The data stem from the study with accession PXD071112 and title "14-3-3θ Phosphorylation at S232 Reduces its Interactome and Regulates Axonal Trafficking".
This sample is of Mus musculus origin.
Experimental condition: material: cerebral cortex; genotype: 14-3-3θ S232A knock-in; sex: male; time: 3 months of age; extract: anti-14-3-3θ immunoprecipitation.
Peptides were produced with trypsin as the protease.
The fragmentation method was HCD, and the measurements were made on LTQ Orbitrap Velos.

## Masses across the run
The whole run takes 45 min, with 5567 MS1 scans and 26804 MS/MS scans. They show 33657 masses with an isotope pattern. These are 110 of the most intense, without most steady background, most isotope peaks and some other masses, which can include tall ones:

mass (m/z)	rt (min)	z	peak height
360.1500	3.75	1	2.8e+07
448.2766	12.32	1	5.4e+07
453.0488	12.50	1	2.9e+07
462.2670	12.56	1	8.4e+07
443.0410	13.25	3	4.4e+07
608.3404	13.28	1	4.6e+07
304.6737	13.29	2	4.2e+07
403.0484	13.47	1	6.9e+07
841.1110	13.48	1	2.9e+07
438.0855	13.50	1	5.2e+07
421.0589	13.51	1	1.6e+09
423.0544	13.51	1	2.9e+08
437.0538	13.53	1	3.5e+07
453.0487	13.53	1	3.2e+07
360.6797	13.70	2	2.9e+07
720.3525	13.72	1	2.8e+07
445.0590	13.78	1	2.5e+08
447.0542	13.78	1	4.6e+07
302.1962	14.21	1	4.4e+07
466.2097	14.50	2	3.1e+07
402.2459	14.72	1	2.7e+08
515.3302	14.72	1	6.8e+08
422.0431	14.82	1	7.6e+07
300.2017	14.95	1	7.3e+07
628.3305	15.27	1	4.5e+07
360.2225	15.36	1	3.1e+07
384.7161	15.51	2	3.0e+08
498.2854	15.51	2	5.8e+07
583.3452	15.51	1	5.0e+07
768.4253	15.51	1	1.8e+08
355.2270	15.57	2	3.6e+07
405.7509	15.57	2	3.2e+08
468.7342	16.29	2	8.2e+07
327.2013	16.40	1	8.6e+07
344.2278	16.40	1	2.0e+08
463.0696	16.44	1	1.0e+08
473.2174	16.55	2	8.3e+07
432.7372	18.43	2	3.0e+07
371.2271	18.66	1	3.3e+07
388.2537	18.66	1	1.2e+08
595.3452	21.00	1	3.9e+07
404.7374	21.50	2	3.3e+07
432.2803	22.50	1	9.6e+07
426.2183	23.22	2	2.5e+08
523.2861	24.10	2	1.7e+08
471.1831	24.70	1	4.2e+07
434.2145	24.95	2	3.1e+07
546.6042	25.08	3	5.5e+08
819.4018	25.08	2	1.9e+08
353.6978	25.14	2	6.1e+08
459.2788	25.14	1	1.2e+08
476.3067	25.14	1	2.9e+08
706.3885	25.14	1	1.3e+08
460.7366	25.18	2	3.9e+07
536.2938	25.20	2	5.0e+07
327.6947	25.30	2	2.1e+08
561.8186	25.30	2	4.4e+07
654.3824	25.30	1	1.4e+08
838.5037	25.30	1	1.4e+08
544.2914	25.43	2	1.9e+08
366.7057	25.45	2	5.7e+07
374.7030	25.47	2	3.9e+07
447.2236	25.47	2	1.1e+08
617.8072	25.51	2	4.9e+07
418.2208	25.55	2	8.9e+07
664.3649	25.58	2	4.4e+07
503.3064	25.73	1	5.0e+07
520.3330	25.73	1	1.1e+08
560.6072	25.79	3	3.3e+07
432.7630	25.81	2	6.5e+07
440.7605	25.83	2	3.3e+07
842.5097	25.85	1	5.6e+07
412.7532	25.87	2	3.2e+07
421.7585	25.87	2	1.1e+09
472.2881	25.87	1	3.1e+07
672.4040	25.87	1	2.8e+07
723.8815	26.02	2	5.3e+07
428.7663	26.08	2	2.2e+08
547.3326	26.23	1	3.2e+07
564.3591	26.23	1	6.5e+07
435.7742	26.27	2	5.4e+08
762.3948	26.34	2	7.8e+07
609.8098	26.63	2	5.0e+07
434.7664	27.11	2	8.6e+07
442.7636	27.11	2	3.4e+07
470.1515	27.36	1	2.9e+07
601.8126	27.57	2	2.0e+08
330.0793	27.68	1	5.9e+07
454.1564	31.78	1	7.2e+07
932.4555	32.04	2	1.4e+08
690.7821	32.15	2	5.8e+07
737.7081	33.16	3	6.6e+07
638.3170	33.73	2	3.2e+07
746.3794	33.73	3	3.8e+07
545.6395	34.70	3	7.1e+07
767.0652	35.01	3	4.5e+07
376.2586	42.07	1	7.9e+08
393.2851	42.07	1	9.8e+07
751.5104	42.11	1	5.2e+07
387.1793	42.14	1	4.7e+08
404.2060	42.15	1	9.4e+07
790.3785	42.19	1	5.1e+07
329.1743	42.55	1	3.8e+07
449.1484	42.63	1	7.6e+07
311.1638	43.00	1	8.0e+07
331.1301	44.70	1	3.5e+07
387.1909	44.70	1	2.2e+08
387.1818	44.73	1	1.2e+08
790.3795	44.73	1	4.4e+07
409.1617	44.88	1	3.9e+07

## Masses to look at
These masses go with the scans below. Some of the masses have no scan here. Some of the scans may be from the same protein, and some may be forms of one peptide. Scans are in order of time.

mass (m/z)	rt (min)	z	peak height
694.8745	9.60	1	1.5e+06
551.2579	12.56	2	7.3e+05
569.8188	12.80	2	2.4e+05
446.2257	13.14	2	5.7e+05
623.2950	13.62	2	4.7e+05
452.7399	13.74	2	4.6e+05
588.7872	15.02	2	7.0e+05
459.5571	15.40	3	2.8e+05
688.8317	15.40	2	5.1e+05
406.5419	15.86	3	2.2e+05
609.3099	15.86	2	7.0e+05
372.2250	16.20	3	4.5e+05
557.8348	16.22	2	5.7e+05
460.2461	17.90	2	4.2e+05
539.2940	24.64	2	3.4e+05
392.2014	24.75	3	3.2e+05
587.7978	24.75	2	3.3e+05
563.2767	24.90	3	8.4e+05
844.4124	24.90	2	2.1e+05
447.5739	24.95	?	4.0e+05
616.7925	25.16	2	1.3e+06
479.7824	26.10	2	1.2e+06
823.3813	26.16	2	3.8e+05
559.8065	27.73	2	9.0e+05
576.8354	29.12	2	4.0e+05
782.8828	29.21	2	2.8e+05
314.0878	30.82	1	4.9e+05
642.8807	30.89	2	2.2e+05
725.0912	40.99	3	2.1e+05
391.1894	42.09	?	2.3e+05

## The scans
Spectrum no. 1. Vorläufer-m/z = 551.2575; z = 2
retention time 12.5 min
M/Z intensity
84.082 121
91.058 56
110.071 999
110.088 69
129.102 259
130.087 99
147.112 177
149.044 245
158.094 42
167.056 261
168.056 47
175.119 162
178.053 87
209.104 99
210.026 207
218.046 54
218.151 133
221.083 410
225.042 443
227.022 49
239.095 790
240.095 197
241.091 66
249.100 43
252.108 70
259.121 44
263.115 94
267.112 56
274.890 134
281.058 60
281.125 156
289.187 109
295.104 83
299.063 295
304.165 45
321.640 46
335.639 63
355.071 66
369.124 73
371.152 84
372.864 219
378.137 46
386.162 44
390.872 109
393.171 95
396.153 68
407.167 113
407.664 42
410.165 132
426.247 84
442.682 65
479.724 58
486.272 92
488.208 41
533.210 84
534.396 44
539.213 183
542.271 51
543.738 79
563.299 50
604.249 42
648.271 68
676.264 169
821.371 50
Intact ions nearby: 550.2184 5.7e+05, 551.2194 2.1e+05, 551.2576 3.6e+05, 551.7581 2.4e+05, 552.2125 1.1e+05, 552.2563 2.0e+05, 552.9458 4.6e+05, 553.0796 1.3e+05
Suggested sequence: [Acetyl]-THEEHHAAK
Assignment confidence: 99%
From: ATP-dependent 6-phosphofructokinase, muscle type (Pfkm, P47857)
Fragment ions:
147.11,y1
218.15,y2
289.19,y3
426.25,y4
563.30,y5
821.37,y7
479.72,y8²⁺
281.13,b2
410.17,b3
539.21,b4
676.26,b5
407.17,b6²⁺
442.68,b7²⁺
129.10,y1-H2O
130.09,y1-NH3
263.12,b2-H2O
648.27,a5
378.14,int HEE-H2O
396.15,int HEE
533.21,int HEEH
84.08,imm K-NH3
110.07,imm H
407.66,b6²⁺+i

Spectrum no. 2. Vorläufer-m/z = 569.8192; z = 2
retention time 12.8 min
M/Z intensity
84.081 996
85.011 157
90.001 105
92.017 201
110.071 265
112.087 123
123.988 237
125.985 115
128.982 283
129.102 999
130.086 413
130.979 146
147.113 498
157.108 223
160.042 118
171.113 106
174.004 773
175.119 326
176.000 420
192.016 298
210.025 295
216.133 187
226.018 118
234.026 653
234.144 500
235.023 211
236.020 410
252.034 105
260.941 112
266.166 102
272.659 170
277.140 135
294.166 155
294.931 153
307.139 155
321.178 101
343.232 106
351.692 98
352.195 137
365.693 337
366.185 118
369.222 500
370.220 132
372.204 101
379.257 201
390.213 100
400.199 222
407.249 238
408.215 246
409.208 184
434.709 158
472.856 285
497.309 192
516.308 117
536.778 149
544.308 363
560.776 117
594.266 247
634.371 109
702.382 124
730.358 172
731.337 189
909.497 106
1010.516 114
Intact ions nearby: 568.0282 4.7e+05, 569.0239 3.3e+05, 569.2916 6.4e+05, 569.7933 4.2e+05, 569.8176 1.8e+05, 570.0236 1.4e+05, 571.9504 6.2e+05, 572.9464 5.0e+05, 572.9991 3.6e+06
Suggested sequence: KTSTSHKPPR
Assignment confidence: 90%
From: Microtubule-associated protein 6 (Map6, Q7TSJ2)
Fragment ions:
175.12,y1
369.22,y3
497.31,y4
634.37,y5
909.50,y8
1010.52,y9
157.11,y1-H2O
352.20,y3-NH3
84.08,imm K-NH3
110.07,imm H
112.09,imm R-NH3
370.22,y3+i
Looks chimeric with: RHIHGESSSK (2+), giving y1 147.11, y2 234.14, b2 294.17, y3 321.18, b3 407.25, b4 544.31, y6 594.27, b6 730.36

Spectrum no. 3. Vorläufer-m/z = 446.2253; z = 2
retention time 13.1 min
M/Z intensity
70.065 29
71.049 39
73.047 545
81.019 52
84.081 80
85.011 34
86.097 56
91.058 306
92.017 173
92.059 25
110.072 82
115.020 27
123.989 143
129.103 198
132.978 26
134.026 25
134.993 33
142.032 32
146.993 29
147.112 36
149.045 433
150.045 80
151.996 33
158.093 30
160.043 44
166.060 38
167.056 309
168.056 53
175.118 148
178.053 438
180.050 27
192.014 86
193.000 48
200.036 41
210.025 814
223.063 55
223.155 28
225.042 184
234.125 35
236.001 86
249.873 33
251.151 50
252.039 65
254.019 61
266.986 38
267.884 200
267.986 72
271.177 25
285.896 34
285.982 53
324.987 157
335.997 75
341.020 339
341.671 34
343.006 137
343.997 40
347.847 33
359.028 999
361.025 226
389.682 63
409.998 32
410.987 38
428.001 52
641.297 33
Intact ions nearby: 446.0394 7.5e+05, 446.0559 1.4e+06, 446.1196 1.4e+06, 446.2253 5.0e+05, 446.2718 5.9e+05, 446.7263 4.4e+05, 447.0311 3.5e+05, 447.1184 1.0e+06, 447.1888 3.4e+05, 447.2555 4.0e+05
Suggested sequence: LHAEHER
Assignment confidence: 90%
From: ELKS/Rab6-interacting/CAST family member 1 (Erc1, Q99MI1)
Fragment ions:
175.12,y1
641.30,y5
389.68,y6²⁺
251.15,b2
158.09,y1-NH3
223.16,a2
86.10,imm L/I
110.07,imm H

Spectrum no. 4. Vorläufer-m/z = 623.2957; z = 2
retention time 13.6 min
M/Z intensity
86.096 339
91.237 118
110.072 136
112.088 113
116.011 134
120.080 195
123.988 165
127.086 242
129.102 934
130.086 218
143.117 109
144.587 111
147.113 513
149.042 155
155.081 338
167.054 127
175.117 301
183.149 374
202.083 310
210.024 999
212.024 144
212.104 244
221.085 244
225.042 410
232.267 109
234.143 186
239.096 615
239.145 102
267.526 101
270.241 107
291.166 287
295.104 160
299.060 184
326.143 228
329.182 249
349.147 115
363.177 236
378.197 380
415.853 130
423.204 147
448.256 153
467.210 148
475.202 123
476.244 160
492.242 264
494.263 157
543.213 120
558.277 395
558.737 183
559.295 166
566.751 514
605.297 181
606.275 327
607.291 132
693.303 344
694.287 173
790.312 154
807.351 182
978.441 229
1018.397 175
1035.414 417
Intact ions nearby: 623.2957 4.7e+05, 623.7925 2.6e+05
Suggested sequence: LPGGNNSNNSGSK
Assignment confidence: 99%
From: Catenin delta-2 (Ctnnd2, O35927)
Fragment ions:
147.11,y1
234.14,y2
291.17,y3
378.20,y4
492.24,y5
606.28,y6
693.30,y7
807.35,y8
978.44,y10
1035.41,y11
566.75,y12²⁺
129.10,y1-H2O
130.09,y1-NH3
475.20,y5-NH3
790.31,y8-NH3
1018.40,y11-NH3
183.15,a2
212.10,int PGG
326.14,int PGGN
86.10,imm L/I

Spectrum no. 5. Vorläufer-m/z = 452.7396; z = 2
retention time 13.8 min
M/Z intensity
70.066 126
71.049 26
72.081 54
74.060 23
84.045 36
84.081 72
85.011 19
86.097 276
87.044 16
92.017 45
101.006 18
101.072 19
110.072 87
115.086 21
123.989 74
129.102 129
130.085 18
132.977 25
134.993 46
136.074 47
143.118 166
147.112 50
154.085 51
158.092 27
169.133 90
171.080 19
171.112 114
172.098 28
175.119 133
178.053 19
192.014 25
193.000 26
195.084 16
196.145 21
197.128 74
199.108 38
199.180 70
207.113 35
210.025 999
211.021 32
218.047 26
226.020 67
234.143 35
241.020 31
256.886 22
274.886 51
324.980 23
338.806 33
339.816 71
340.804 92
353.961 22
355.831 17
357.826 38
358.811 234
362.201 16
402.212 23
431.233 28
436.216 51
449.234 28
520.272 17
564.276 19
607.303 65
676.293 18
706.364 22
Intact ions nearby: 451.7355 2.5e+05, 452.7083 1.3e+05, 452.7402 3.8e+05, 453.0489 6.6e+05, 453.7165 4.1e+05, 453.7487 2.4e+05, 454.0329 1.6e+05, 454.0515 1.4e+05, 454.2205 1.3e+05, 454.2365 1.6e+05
Suggested sequence: TPVSASGASK
Assignment confidence: 99%
From: Microtubule-associated serine/threonine-protein kinase 1 (Mast1, Q9R1L5)
Fragment ions:
147.11,y1
234.14,y2
362.20,y4
449.23,y5
520.27,y6
607.30,y7
706.36,y8
402.21,y9²⁺
199.11,b2
129.10,y1-H2O
130.09,y1-NH3
74.06,a1
171.11,a2
70.07,imm P
72.08,imm V
84.08,imm K-NH3

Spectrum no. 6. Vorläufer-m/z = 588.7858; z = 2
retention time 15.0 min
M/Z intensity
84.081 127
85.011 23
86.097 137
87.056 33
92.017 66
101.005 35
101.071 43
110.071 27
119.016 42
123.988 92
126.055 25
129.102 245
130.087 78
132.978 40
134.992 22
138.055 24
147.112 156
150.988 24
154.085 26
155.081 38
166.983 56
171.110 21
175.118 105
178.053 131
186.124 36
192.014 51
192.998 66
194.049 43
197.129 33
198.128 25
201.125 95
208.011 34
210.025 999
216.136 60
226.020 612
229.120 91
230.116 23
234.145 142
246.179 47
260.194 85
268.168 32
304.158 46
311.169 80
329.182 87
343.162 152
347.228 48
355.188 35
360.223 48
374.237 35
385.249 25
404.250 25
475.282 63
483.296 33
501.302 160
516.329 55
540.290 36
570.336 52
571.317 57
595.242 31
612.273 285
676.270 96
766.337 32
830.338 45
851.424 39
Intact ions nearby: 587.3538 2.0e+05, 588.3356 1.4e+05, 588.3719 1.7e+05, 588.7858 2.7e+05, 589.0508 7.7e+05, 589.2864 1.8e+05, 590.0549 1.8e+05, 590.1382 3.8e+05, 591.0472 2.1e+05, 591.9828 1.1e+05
Suggested sequence: RQEM[Oxidation]DPGLSK
Assignment confidence: 99%
From: Sorbin and SH3 domain-containing protein 2 (Sorbs2, Q3UTJ2)
Fragment ions:
147.11,y1
234.15,y2
347.23,y3
404.25,y4
501.30,y5
676.27,b5
830.34,b7
129.10,y1-H2O
130.09,y1-NH3
216.14,y2-H2O
483.30,y5-H2O
612.27,b5-CH4SO
766.34,b7-CH4SO
84.08,imm K-NH3
86.10,imm L/I
101.07,imm Q

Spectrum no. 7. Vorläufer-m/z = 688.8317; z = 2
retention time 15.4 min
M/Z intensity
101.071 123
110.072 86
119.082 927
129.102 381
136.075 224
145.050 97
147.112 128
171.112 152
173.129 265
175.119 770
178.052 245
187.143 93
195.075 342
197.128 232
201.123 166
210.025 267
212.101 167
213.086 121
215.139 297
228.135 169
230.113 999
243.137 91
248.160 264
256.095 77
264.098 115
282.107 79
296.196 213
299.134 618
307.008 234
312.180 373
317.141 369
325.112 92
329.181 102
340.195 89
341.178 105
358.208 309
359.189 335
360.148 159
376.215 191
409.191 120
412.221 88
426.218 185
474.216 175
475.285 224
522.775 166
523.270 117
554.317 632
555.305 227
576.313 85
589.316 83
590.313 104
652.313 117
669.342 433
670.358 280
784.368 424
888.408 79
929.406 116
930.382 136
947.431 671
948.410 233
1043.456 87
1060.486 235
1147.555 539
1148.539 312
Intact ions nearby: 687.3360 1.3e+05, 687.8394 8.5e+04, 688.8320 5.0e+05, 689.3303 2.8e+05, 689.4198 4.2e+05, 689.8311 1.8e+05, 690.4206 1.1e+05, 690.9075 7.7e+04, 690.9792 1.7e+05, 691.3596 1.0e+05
Suggested sequence: TQSIYDDKNHR
Assignment confidence: 99%
From: Excitatory amino acid transporter 2 (Slc1a2, P43006)
Fragment ions:
175.12,y1
312.18,y2
426.22,y3
554.32,y4
669.34,y5
784.37,y6
947.43,y7
474.22,y7²⁺
1060.49,y8
1147.56,y9
230.11,b2
317.14,b3
409.19,y3-NH3
652.31,y5-NH3
929.41,y7-H2O
930.38,y7-NH3
212.10,b2-H2O
213.09,b2-NH3
299.13,b3-H2O
412.22,b4-H2O
173.13,int SI-CO
201.12,int SI
329.18,int QSI
101.07,imm Q
110.07,imm H
136.08,imm Y
1148.54,y9+i

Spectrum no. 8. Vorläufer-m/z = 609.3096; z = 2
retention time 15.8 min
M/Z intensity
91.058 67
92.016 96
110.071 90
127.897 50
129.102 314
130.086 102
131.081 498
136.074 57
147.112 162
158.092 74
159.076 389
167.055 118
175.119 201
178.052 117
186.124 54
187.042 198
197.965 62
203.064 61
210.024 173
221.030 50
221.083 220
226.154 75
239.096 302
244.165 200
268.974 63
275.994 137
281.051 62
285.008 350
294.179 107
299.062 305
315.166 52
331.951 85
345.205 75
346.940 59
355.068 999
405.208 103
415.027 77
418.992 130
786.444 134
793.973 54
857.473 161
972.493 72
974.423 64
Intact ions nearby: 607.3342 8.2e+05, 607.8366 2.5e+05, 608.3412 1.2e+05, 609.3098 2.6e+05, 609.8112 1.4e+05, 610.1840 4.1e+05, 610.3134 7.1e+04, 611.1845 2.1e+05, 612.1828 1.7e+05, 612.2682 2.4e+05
Suggested sequence: SASDAGIRDTPK
Assignment confidence: 99%
From: SH3 and PX domain-containing protein 2A (Sh3pxd2a, O89032)
Fragment ions:
147.11,y1
244.17,y2
345.21,y3
786.44,y7
857.47,y8
972.49,y9
159.08,b2
974.42,b10
129.10,y1-H2O
130.09,y1-NH3
226.15,y2-H2O
131.08,a2

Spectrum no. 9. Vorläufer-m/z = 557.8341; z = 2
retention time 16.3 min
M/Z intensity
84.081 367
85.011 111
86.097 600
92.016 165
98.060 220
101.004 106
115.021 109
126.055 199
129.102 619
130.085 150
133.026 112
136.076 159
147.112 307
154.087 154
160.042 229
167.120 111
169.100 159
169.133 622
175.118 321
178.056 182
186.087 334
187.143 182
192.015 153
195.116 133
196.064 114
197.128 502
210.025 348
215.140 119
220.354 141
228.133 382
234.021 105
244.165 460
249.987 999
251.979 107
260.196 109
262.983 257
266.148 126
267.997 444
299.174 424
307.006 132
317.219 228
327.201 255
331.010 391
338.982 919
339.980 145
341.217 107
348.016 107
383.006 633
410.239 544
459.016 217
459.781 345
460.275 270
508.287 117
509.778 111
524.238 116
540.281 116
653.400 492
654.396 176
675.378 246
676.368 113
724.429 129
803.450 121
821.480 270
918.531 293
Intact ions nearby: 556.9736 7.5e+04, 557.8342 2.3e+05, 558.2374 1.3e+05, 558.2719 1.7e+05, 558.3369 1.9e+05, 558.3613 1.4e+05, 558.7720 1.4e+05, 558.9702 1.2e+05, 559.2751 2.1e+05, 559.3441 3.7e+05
Suggested sequence: VPPPAPPSKPK
Assignment confidence: 99%
From: SH3 and PX domain-containing protein 2A (Sh3pxd2a, O89032)
Fragment ions:
147.11,y1
244.17,y2
653.40,y6
327.20,y6²⁺
724.43,y7
821.48,y8
918.53,y9
459.78,y9²⁺
508.29,y10²⁺
197.13,b2
129.10,y1-H2O
130.09,y1-NH3
803.45,y8-H2O
169.13,a2
266.15,int PPA
410.24,int PPSK
84.08,imm K-NH3
460.28,y9²⁺+i
654.40,y6+i

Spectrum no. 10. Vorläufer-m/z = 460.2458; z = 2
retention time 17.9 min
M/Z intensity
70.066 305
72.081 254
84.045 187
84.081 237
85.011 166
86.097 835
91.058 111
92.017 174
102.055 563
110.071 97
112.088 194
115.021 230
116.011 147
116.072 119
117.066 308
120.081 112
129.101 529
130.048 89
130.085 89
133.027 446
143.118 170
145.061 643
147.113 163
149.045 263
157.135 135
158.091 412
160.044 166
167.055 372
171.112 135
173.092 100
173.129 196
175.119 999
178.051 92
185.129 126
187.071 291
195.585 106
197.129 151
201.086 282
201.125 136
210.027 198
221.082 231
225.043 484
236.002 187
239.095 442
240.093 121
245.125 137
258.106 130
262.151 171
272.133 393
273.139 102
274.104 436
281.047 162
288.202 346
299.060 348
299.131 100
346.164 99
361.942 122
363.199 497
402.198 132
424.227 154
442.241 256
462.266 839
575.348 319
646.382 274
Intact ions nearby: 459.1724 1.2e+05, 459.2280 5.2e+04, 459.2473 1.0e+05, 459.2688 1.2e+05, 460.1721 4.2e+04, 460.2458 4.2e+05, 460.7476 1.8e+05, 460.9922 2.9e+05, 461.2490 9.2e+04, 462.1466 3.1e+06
Suggested sequence: SGEALVTSR
Assignment confidence: 99%
From: Microtubule-associated serine/threonine-protein kinase 3 (Mast3, Q3U214)
Fragment ions:
175.12,y1
262.15,y2
363.20,y3
462.27,y4
575.35,y5
145.06,b2
274.10,b3
158.09,y1-NH3
245.13,y2-NH3
117.07,a2
240.09,int GEA-H2O
258.11,int GEA
72.08,imm V
84.05,imm E-H2O
86.10,imm L/I
102.06,imm E
112.09,imm R-NH3

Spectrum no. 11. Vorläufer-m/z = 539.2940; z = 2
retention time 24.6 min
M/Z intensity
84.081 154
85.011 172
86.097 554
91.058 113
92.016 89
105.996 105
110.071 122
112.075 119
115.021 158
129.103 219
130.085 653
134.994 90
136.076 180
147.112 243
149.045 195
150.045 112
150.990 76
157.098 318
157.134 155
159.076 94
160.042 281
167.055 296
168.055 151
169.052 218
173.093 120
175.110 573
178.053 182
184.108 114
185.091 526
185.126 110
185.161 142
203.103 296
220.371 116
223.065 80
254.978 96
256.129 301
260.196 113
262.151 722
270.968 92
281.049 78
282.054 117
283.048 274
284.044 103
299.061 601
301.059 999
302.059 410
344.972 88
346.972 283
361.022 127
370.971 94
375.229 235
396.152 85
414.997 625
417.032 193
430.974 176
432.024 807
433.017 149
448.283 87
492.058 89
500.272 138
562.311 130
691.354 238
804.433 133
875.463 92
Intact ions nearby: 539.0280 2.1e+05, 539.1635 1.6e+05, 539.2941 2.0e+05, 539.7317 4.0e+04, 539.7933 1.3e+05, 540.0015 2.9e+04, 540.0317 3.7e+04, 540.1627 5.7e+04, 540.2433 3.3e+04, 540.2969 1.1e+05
Suggested sequence: TTALENTSIK
Assignment confidence: 99%
From: Microtubule-associated serine/threonine-protein kinase 3 (Mast3, Q3U214)
Fragment ions:
147.11,y1
260.20,y2
448.28,y4
562.31,y5
691.35,y6
804.43,y7
875.46,y8
203.10,b2
129.10,y1-H2O
130.09,y1-NH3
185.09,b2-H2O
256.13,b3-H2O
175.11,a2
84.08,imm K-NH3
86.10,imm L/I

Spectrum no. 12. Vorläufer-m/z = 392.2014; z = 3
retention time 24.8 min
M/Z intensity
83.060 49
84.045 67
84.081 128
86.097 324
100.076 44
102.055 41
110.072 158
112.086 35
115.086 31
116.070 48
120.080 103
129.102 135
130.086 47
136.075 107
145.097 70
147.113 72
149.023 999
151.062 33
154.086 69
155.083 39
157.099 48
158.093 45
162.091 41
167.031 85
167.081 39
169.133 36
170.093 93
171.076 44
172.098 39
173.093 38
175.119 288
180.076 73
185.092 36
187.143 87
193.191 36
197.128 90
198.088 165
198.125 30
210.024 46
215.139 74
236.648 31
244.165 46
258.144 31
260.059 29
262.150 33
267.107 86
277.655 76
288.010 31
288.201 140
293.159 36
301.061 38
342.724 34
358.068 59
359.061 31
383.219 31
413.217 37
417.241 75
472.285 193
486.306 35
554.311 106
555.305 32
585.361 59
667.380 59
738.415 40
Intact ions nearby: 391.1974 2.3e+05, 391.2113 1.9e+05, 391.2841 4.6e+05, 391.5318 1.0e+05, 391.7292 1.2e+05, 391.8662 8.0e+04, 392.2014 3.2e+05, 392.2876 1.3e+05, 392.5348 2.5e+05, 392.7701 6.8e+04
Suggested sequence: TM[Oxidation]STALHELR
Assignment confidence: 99%
From: SLIT-ROBO Rho GTPase-activating protein 3 (Srgap3, Q812A2)
Fragment ions:
175.12,y1
288.20,y2
417.24,y3
554.31,y4
277.66,y4²⁺
667.38,y5
738.42,y6
158.09,y1-NH3
185.09,b2-CH4SO
84.05,imm E-H2O
86.10,imm L/I
102.06,imm E
110.07,imm H
112.09,imm R-NH3
555.31,y4+i

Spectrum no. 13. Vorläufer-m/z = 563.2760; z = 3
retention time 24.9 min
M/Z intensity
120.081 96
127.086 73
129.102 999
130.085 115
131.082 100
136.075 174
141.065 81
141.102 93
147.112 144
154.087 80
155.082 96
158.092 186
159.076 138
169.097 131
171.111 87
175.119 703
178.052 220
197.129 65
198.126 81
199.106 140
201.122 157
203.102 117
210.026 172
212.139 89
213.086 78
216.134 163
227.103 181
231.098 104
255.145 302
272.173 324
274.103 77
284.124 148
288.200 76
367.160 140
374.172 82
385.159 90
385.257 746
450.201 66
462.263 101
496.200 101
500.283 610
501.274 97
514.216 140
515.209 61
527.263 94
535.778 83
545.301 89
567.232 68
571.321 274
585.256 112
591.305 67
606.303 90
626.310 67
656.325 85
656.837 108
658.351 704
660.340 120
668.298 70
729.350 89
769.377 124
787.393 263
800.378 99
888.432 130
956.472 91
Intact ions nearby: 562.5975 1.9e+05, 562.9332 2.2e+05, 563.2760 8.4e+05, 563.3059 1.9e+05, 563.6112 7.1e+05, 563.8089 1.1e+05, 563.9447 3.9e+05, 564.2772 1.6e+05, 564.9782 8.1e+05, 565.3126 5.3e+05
Suggested sequence: SKPEGTEATESADLPR
Assignment confidence: 98%
From: Voltage-dependent N-type calcium channel subunit alpha-1B (Cacna1b, O55017)
Fragment ions:
175.12,y1
272.17,y2
385.26,y3
500.28,y4
571.32,y5
658.35,y6
787.39,y7
888.43,y8
216.13,b2
729.35,b7
800.38,b8
158.09,y1-NH3
255.15,y2-NH3
769.38,y7-H2O
198.13,b2-H2O
199.11,b2-NH3
131.08,int GT-CO
141.07,int GT-H2O
159.08,int GT
203.10,int TE-CO
213.09,int TE-H2O
227.10,int PE
231.10,int TE
274.10,int SAD
284.12,int PEG
514.22,int PEGTE
585.26,int PEGTEA

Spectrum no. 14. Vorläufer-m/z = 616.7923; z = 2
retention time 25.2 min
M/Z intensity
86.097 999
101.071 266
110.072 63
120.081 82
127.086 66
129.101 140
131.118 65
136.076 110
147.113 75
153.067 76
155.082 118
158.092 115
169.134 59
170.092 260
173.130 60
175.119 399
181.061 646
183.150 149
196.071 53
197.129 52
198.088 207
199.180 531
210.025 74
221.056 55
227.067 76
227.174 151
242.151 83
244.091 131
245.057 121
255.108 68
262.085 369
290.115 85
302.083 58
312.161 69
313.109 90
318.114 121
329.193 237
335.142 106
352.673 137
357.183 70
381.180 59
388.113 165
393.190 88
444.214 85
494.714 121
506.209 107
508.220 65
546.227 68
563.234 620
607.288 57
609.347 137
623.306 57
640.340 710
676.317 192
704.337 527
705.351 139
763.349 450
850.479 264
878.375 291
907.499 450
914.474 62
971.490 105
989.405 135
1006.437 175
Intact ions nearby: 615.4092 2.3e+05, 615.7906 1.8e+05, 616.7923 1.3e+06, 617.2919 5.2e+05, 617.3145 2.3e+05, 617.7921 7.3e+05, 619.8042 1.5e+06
Suggested sequence: NM[Oxidation]GPLPVDM[Oxidation]AR
Assignment confidence: 99%
From: Microtubule-associated serine/threonine-protein kinase 3 (Mast3, Q3U214) (or a close relative)
Fragment ions:
175.12,y1
393.19,y3
508.22,y4
607.29,y5
704.34,y6
352.67,y6²⁺
914.47,y8
971.49,y9
262.09,b2
158.09,y1-NH3
329.19,y3-CH4SO
444.21,y4-CH4SO
640.34,y6-CH4SO
850.48,y8-CH4SO
907.50,y9-CH4SO
198.09,b2-CH4SO
245.06,b2-NH3
255.11,b3-CH4SO
302.08,b3-NH3
86.10,imm L/I
705.35,y6+i
Looks chimeric with: ILQDSLGGNC[Carbamidomethyl]R (2+), giving b2 227.17, y4 506.21, y5 563.23, y6 676.32, y7 763.35, y8 878.38, y9 1006.44

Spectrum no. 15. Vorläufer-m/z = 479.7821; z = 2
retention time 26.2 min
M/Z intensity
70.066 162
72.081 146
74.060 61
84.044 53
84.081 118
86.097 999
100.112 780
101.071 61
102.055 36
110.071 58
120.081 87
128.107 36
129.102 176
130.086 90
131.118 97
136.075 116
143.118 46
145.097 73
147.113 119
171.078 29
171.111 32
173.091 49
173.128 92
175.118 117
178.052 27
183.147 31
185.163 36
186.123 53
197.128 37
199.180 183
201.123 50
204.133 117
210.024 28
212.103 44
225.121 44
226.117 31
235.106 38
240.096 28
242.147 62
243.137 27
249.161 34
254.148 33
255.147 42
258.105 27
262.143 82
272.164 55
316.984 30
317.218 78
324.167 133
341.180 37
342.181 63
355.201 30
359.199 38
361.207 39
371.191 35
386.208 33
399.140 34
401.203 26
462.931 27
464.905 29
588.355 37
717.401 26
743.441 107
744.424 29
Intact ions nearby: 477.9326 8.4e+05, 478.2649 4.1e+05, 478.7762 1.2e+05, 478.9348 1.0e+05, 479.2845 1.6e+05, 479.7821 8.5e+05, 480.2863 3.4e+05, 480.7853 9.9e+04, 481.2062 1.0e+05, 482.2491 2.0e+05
Suggested sequence: LQETGLLGK
Assignment confidence: 99%
From: Histone deacetylase 5 (Hdac5, Q9Z2V6)
Fragment ions:
147.11,y1
204.13,y2
317.22,y3
588.36,y6
717.40,y7
359.20,y7²⁺
242.15,b2
371.19,b3
129.10,y1-H2O
130.09,y1-NH3
186.12,y2-H2O
225.12,b2-NH3
401.20,int ETGL
74.06,imm T
84.04,imm E-H2O
84.08,imm K-NH3
86.10,imm L/I
101.07,imm Q
102.06,imm E

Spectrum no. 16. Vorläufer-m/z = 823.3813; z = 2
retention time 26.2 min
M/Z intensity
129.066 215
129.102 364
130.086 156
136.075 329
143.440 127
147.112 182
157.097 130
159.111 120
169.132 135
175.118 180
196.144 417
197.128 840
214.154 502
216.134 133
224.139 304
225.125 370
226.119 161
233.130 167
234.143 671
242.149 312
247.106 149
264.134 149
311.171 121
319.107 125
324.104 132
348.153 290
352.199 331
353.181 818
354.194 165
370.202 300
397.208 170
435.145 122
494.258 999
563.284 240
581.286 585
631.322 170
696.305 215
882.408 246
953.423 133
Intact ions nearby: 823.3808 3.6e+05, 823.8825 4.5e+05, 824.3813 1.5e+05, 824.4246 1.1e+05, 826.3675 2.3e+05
Suggested sequence: QLQYC[Carbamidomethyl]ASVDSPYSK
Assignment confidence: 99%
From: Catenin delta-2 (Ctnnd2, O35927)
Fragment ions:
147.11,y1
234.14,y2
397.21,y3
494.26,y4
581.29,y5
696.31,y6
882.41,y8
953.42,y9
242.15,b2
370.20,b3
129.10,y1-H2O
130.09,y1-NH3
216.13,y2-H2O
563.28,y5-H2O
224.14,b2-H2O
225.13,b2-NH3
352.20,b3-H2O
353.18,b3-NH3
214.15,a2
319.11,int C[Carbamidomethyl]AS
324.10,int YC[Carbamidomethyl]
348.15,int SPY
136.08,imm Y

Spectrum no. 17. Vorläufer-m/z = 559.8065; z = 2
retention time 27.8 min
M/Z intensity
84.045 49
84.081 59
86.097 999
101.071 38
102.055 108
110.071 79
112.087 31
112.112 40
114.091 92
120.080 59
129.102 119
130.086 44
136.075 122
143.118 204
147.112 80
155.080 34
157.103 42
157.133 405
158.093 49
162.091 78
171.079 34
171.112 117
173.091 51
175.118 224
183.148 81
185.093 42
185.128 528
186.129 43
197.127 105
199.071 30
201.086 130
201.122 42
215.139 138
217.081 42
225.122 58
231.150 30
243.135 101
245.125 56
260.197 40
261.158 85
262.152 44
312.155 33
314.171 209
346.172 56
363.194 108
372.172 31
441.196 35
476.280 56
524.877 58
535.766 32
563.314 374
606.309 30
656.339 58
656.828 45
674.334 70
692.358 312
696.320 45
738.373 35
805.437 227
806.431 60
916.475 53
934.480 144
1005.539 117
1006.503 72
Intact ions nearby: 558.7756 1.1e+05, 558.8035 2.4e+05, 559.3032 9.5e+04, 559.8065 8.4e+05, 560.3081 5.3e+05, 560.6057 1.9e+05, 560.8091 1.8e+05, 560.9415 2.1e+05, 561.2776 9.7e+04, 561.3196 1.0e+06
Suggested sequence: IAELESLTSR
Assignment confidence: 99%
From: ELKS/Rab6-interacting/CAST family member 1 (Erc1, Q99MI1)
Fragment ions:
175.12,y1
262.15,y2
363.19,y3
476.28,y4
563.31,y5
692.36,y6
805.44,y7
934.48,y8
185.13,b2
314.17,b3
158.09,y1-NH3
245.13,y2-NH3
346.17,y3-NH3
916.48,y8-H2O
157.13,a2
173.09,int AE-CO
197.13,int LT-H2O
199.07,int ES-H2O
201.09,int AE
201.12,int SL
215.14,int LT
217.08,int ES
225.12,int EL-H2O
243.14,int EL
372.17,int ELE
84.05,imm E-H2O
86.10,imm L/I
102.06,imm E
112.09,imm R-NH3
186.13,b2+i
806.43,y7+i

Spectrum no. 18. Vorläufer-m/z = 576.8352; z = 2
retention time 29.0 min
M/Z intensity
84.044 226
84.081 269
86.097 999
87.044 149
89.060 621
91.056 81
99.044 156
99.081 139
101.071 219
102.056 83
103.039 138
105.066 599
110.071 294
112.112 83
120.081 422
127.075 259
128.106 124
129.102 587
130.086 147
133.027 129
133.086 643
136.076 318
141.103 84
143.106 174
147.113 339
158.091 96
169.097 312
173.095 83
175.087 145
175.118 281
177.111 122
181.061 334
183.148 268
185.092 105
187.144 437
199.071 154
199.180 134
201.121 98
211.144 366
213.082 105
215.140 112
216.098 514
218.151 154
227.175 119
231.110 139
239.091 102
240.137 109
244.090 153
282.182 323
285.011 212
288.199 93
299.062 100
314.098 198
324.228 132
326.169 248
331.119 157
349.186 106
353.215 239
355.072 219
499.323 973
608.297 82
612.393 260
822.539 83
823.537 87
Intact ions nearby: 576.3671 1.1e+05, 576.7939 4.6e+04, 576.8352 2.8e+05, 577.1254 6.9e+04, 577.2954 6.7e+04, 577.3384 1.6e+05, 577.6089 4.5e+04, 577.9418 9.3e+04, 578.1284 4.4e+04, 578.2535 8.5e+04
Suggested sequence: SQDPIIPALAK
Assignment confidence: 90%
From: Microtubule-associated protein 6 (Map6, Q7TSJ2)
Fragment ions:
147.11,y1
218.15,y2
499.32,y5
612.39,y6
822.54,y8
216.10,b2
331.12,b3
129.10,y1-H2O
130.09,y1-NH3
201.12,y2-NH3
199.07,b2-NH3
314.10,b3-NH3
282.18,int IPA
324.23,int PII
326.17,int DPI
353.22,int PALA
84.04,imm Q-NH3
84.08,imm K-NH3
86.10,imm L/I
101.07,imm Q
823.54,y8+i

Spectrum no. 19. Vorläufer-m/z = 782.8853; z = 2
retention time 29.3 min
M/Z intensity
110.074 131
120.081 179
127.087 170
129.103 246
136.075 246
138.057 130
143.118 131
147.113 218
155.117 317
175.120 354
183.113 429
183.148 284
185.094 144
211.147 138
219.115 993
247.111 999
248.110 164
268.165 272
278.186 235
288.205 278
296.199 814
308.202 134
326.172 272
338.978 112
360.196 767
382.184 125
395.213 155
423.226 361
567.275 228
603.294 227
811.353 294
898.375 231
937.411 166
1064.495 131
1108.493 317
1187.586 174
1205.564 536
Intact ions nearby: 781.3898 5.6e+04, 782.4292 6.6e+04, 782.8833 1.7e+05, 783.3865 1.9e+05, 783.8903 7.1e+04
Suggested sequence: M[Oxidation]VLPPIDSEGDTFK
Assignment confidence: 99%
From: MAP/microtubule affinity-regulating kinase 3 (Mark3, A0A1Y7VNZ6)
Fragment ions:
147.11,y1
567.28,y5
898.38,y8
1108.49,y10
1205.56,y11
603.29,y11²⁺
247.11,b2
360.20,b3
129.10,y1-H2O
183.11,b2-CH4SO
296.20,b3-CH4SO
219.12,a2
183.15,int LP-CO
211.15,int LP
326.17,int PID
423.23,int PPID
120.08,imm F
248.11,b2+i

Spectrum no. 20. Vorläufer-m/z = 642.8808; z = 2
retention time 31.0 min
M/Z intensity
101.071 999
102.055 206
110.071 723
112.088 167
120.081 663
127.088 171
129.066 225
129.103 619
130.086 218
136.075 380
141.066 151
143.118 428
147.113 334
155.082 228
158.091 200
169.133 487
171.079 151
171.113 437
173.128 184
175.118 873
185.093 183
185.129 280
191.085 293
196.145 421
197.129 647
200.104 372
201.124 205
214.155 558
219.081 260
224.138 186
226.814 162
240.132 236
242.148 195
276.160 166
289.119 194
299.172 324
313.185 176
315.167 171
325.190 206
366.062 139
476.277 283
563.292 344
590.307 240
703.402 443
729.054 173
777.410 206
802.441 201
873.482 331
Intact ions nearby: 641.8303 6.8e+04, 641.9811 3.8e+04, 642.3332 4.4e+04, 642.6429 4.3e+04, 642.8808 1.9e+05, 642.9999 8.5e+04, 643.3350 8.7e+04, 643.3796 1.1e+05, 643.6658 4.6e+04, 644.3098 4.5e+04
Suggested sequence: VAQLAVINSLEK
Assignment confidence: 99%
From: Neurofibromin (Nf1, Q04690)
Fragment ions:
147.11,y1
276.16,y2
476.28,y4
590.31,y5
703.40,y6
802.44,y7
873.48,y8
171.11,b2
299.17,b3
129.10,y1-H2O
130.09,y1-NH3
143.12,a2
313.19,int AQL
315.17,int INS
101.07,imm Q
102.06,imm E

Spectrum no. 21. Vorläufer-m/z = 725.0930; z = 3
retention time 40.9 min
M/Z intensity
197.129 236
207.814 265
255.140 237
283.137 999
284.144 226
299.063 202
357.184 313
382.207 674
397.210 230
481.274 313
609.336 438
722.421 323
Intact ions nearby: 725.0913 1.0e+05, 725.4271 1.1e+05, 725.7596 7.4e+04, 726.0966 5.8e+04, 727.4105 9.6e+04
Suggested sequence: [Delta:H(2)C(2)]-AGQVVQIPVAEIVVGDIAQIK
Assignment confidence: 40%
Could also be: something else [60%]
From: Plasma membrane calcium-transporting ATPase 2 (Atp2b2, Q9R0K7), if the peptide is right
Fragment ions:
283.14,b3
382.21,b4
481.27,b5
609.34,b6
722.42,b7
255.14,a3
197.13,int PV
397.21,int PVAE
284.14,b3+i

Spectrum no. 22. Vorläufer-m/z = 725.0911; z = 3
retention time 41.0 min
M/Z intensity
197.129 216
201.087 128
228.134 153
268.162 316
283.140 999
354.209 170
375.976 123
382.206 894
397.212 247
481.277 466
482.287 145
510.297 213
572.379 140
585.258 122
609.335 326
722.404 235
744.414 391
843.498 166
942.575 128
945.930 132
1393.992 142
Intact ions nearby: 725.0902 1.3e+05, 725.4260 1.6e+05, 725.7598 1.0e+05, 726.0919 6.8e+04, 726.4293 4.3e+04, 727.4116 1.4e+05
Suggested sequence: [Delta:H(2)C(2)]-AGQVVQIPVAEIVVGDIAQIK
Assignment confidence: 40%
Could also be: something else [60%]
From: Plasma membrane calcium-transporting ATPase 2 (Atp2b2, Q9R0K7), if the peptide is right
Fragment ions:
572.38,y5
744.41,y7
843.50,y8
942.58,y9
283.14,b3
382.21,b4
481.28,b5
609.34,b6
722.40,b7
354.21,a4
197.13,int PV
201.09,int AE
228.13,int QV
268.16,int PVA
397.21,int PVAE
510.30,int PVAEI
482.29,b5+i

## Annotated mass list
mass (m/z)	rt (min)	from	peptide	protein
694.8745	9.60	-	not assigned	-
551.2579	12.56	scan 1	[Acetyl]-THEEHHAAK	Pfkm
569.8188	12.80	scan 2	KTSTSHKPPR	Map6
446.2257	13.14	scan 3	LHAEHER	Erc1
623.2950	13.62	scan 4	LPGGNNSNNSGSK	Ctnnd2
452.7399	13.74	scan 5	TPVSASGASK	Mast1
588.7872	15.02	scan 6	RQEM[Oxidation]DPGLSK	Sorbs2
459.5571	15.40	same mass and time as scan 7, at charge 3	TQSIYDDKNHR	Slc1a2
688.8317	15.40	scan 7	TQSIYDDKNHR	Slc1a2
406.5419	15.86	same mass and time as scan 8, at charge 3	SASDAGIRDTPK	Sh3pxd2a
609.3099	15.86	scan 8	SASDAGIRDTPK	Sh3pxd2a
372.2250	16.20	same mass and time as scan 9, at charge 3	VPPPAPPSKPK	Sh3pxd2a
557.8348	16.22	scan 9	VPPPAPPSKPK	Sh3pxd2a
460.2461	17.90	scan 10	SGEALVTSR	Mast3
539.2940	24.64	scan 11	TTALENTSIK	Mast3
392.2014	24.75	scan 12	TM[Oxidation]STALHELR	Srgap3
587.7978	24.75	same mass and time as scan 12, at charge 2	TM[Oxidation]STALHELR	Srgap3
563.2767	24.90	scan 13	SKPEGTEATESADLPR	Cacna1b
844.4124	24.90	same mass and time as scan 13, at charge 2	SKPEGTEATESADLPR	Cacna1b
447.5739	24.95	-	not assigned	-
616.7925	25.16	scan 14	NM[Oxidation]GPLPVDM[Oxidation]AR	Mast3 (or a close relative)
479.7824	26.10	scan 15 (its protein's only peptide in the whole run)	LQETGLLGK	Hdac5 (rests on one peptide)
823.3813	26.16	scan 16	QLQYC[Carbamidomethyl]ASVDSPYSK	Ctnnd2
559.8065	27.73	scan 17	IAELESLTSR	Erc1
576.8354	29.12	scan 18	SQDPIIPALAK	Map6
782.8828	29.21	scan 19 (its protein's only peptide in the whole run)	M[Oxidation]VLPPIDSEGDTFK	Mark3 (rests on one peptide)
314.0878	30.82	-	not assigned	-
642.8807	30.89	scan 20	VAQLAVINSLEK	Nf1
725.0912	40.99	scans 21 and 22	[Delta:H(2)C(2)]-AGQVVQIPVAEIVVGDIAQIK (only a guess)	Atp2b2, if the peptide is right
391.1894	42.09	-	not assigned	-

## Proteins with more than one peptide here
- Scans 2 and 18: 2 peptides of Microtubule-associated protein 6 (Map6, Q7TSJ2). These scans cover residues 515-524 and 808-818 of its 906 residues.
- Scans 3 and 17: 2 peptides of ELKS/Rab6-interacting/CAST family member 1 (Erc1, Q99MI1). These scans cover residues 270-276 and 779-788 of its 1120 residues.
- Scans 4 and 16: 2 peptides of Catenin delta-2 (Ctnnd2, O35927). These scans cover residues 502-515 and 963-975 of its 1247 residues.
- Scans 8 and 9: 2 peptides of SH3 and PX domain-containing protein 2A (Sh3pxd2a, O89032). These scans cover residues 521-531 and 719-730 of its 1124 residues.
- Scans 10, 11 and 14: 3 peptides of Microtubule-associated serine/threonine-protein kinase 3 (Mast3, Q3U214). These scans cover residues 251-259, 480-490 and 1050-1059 of its 1321 residues. 1 of the peptides could also come from a close relative.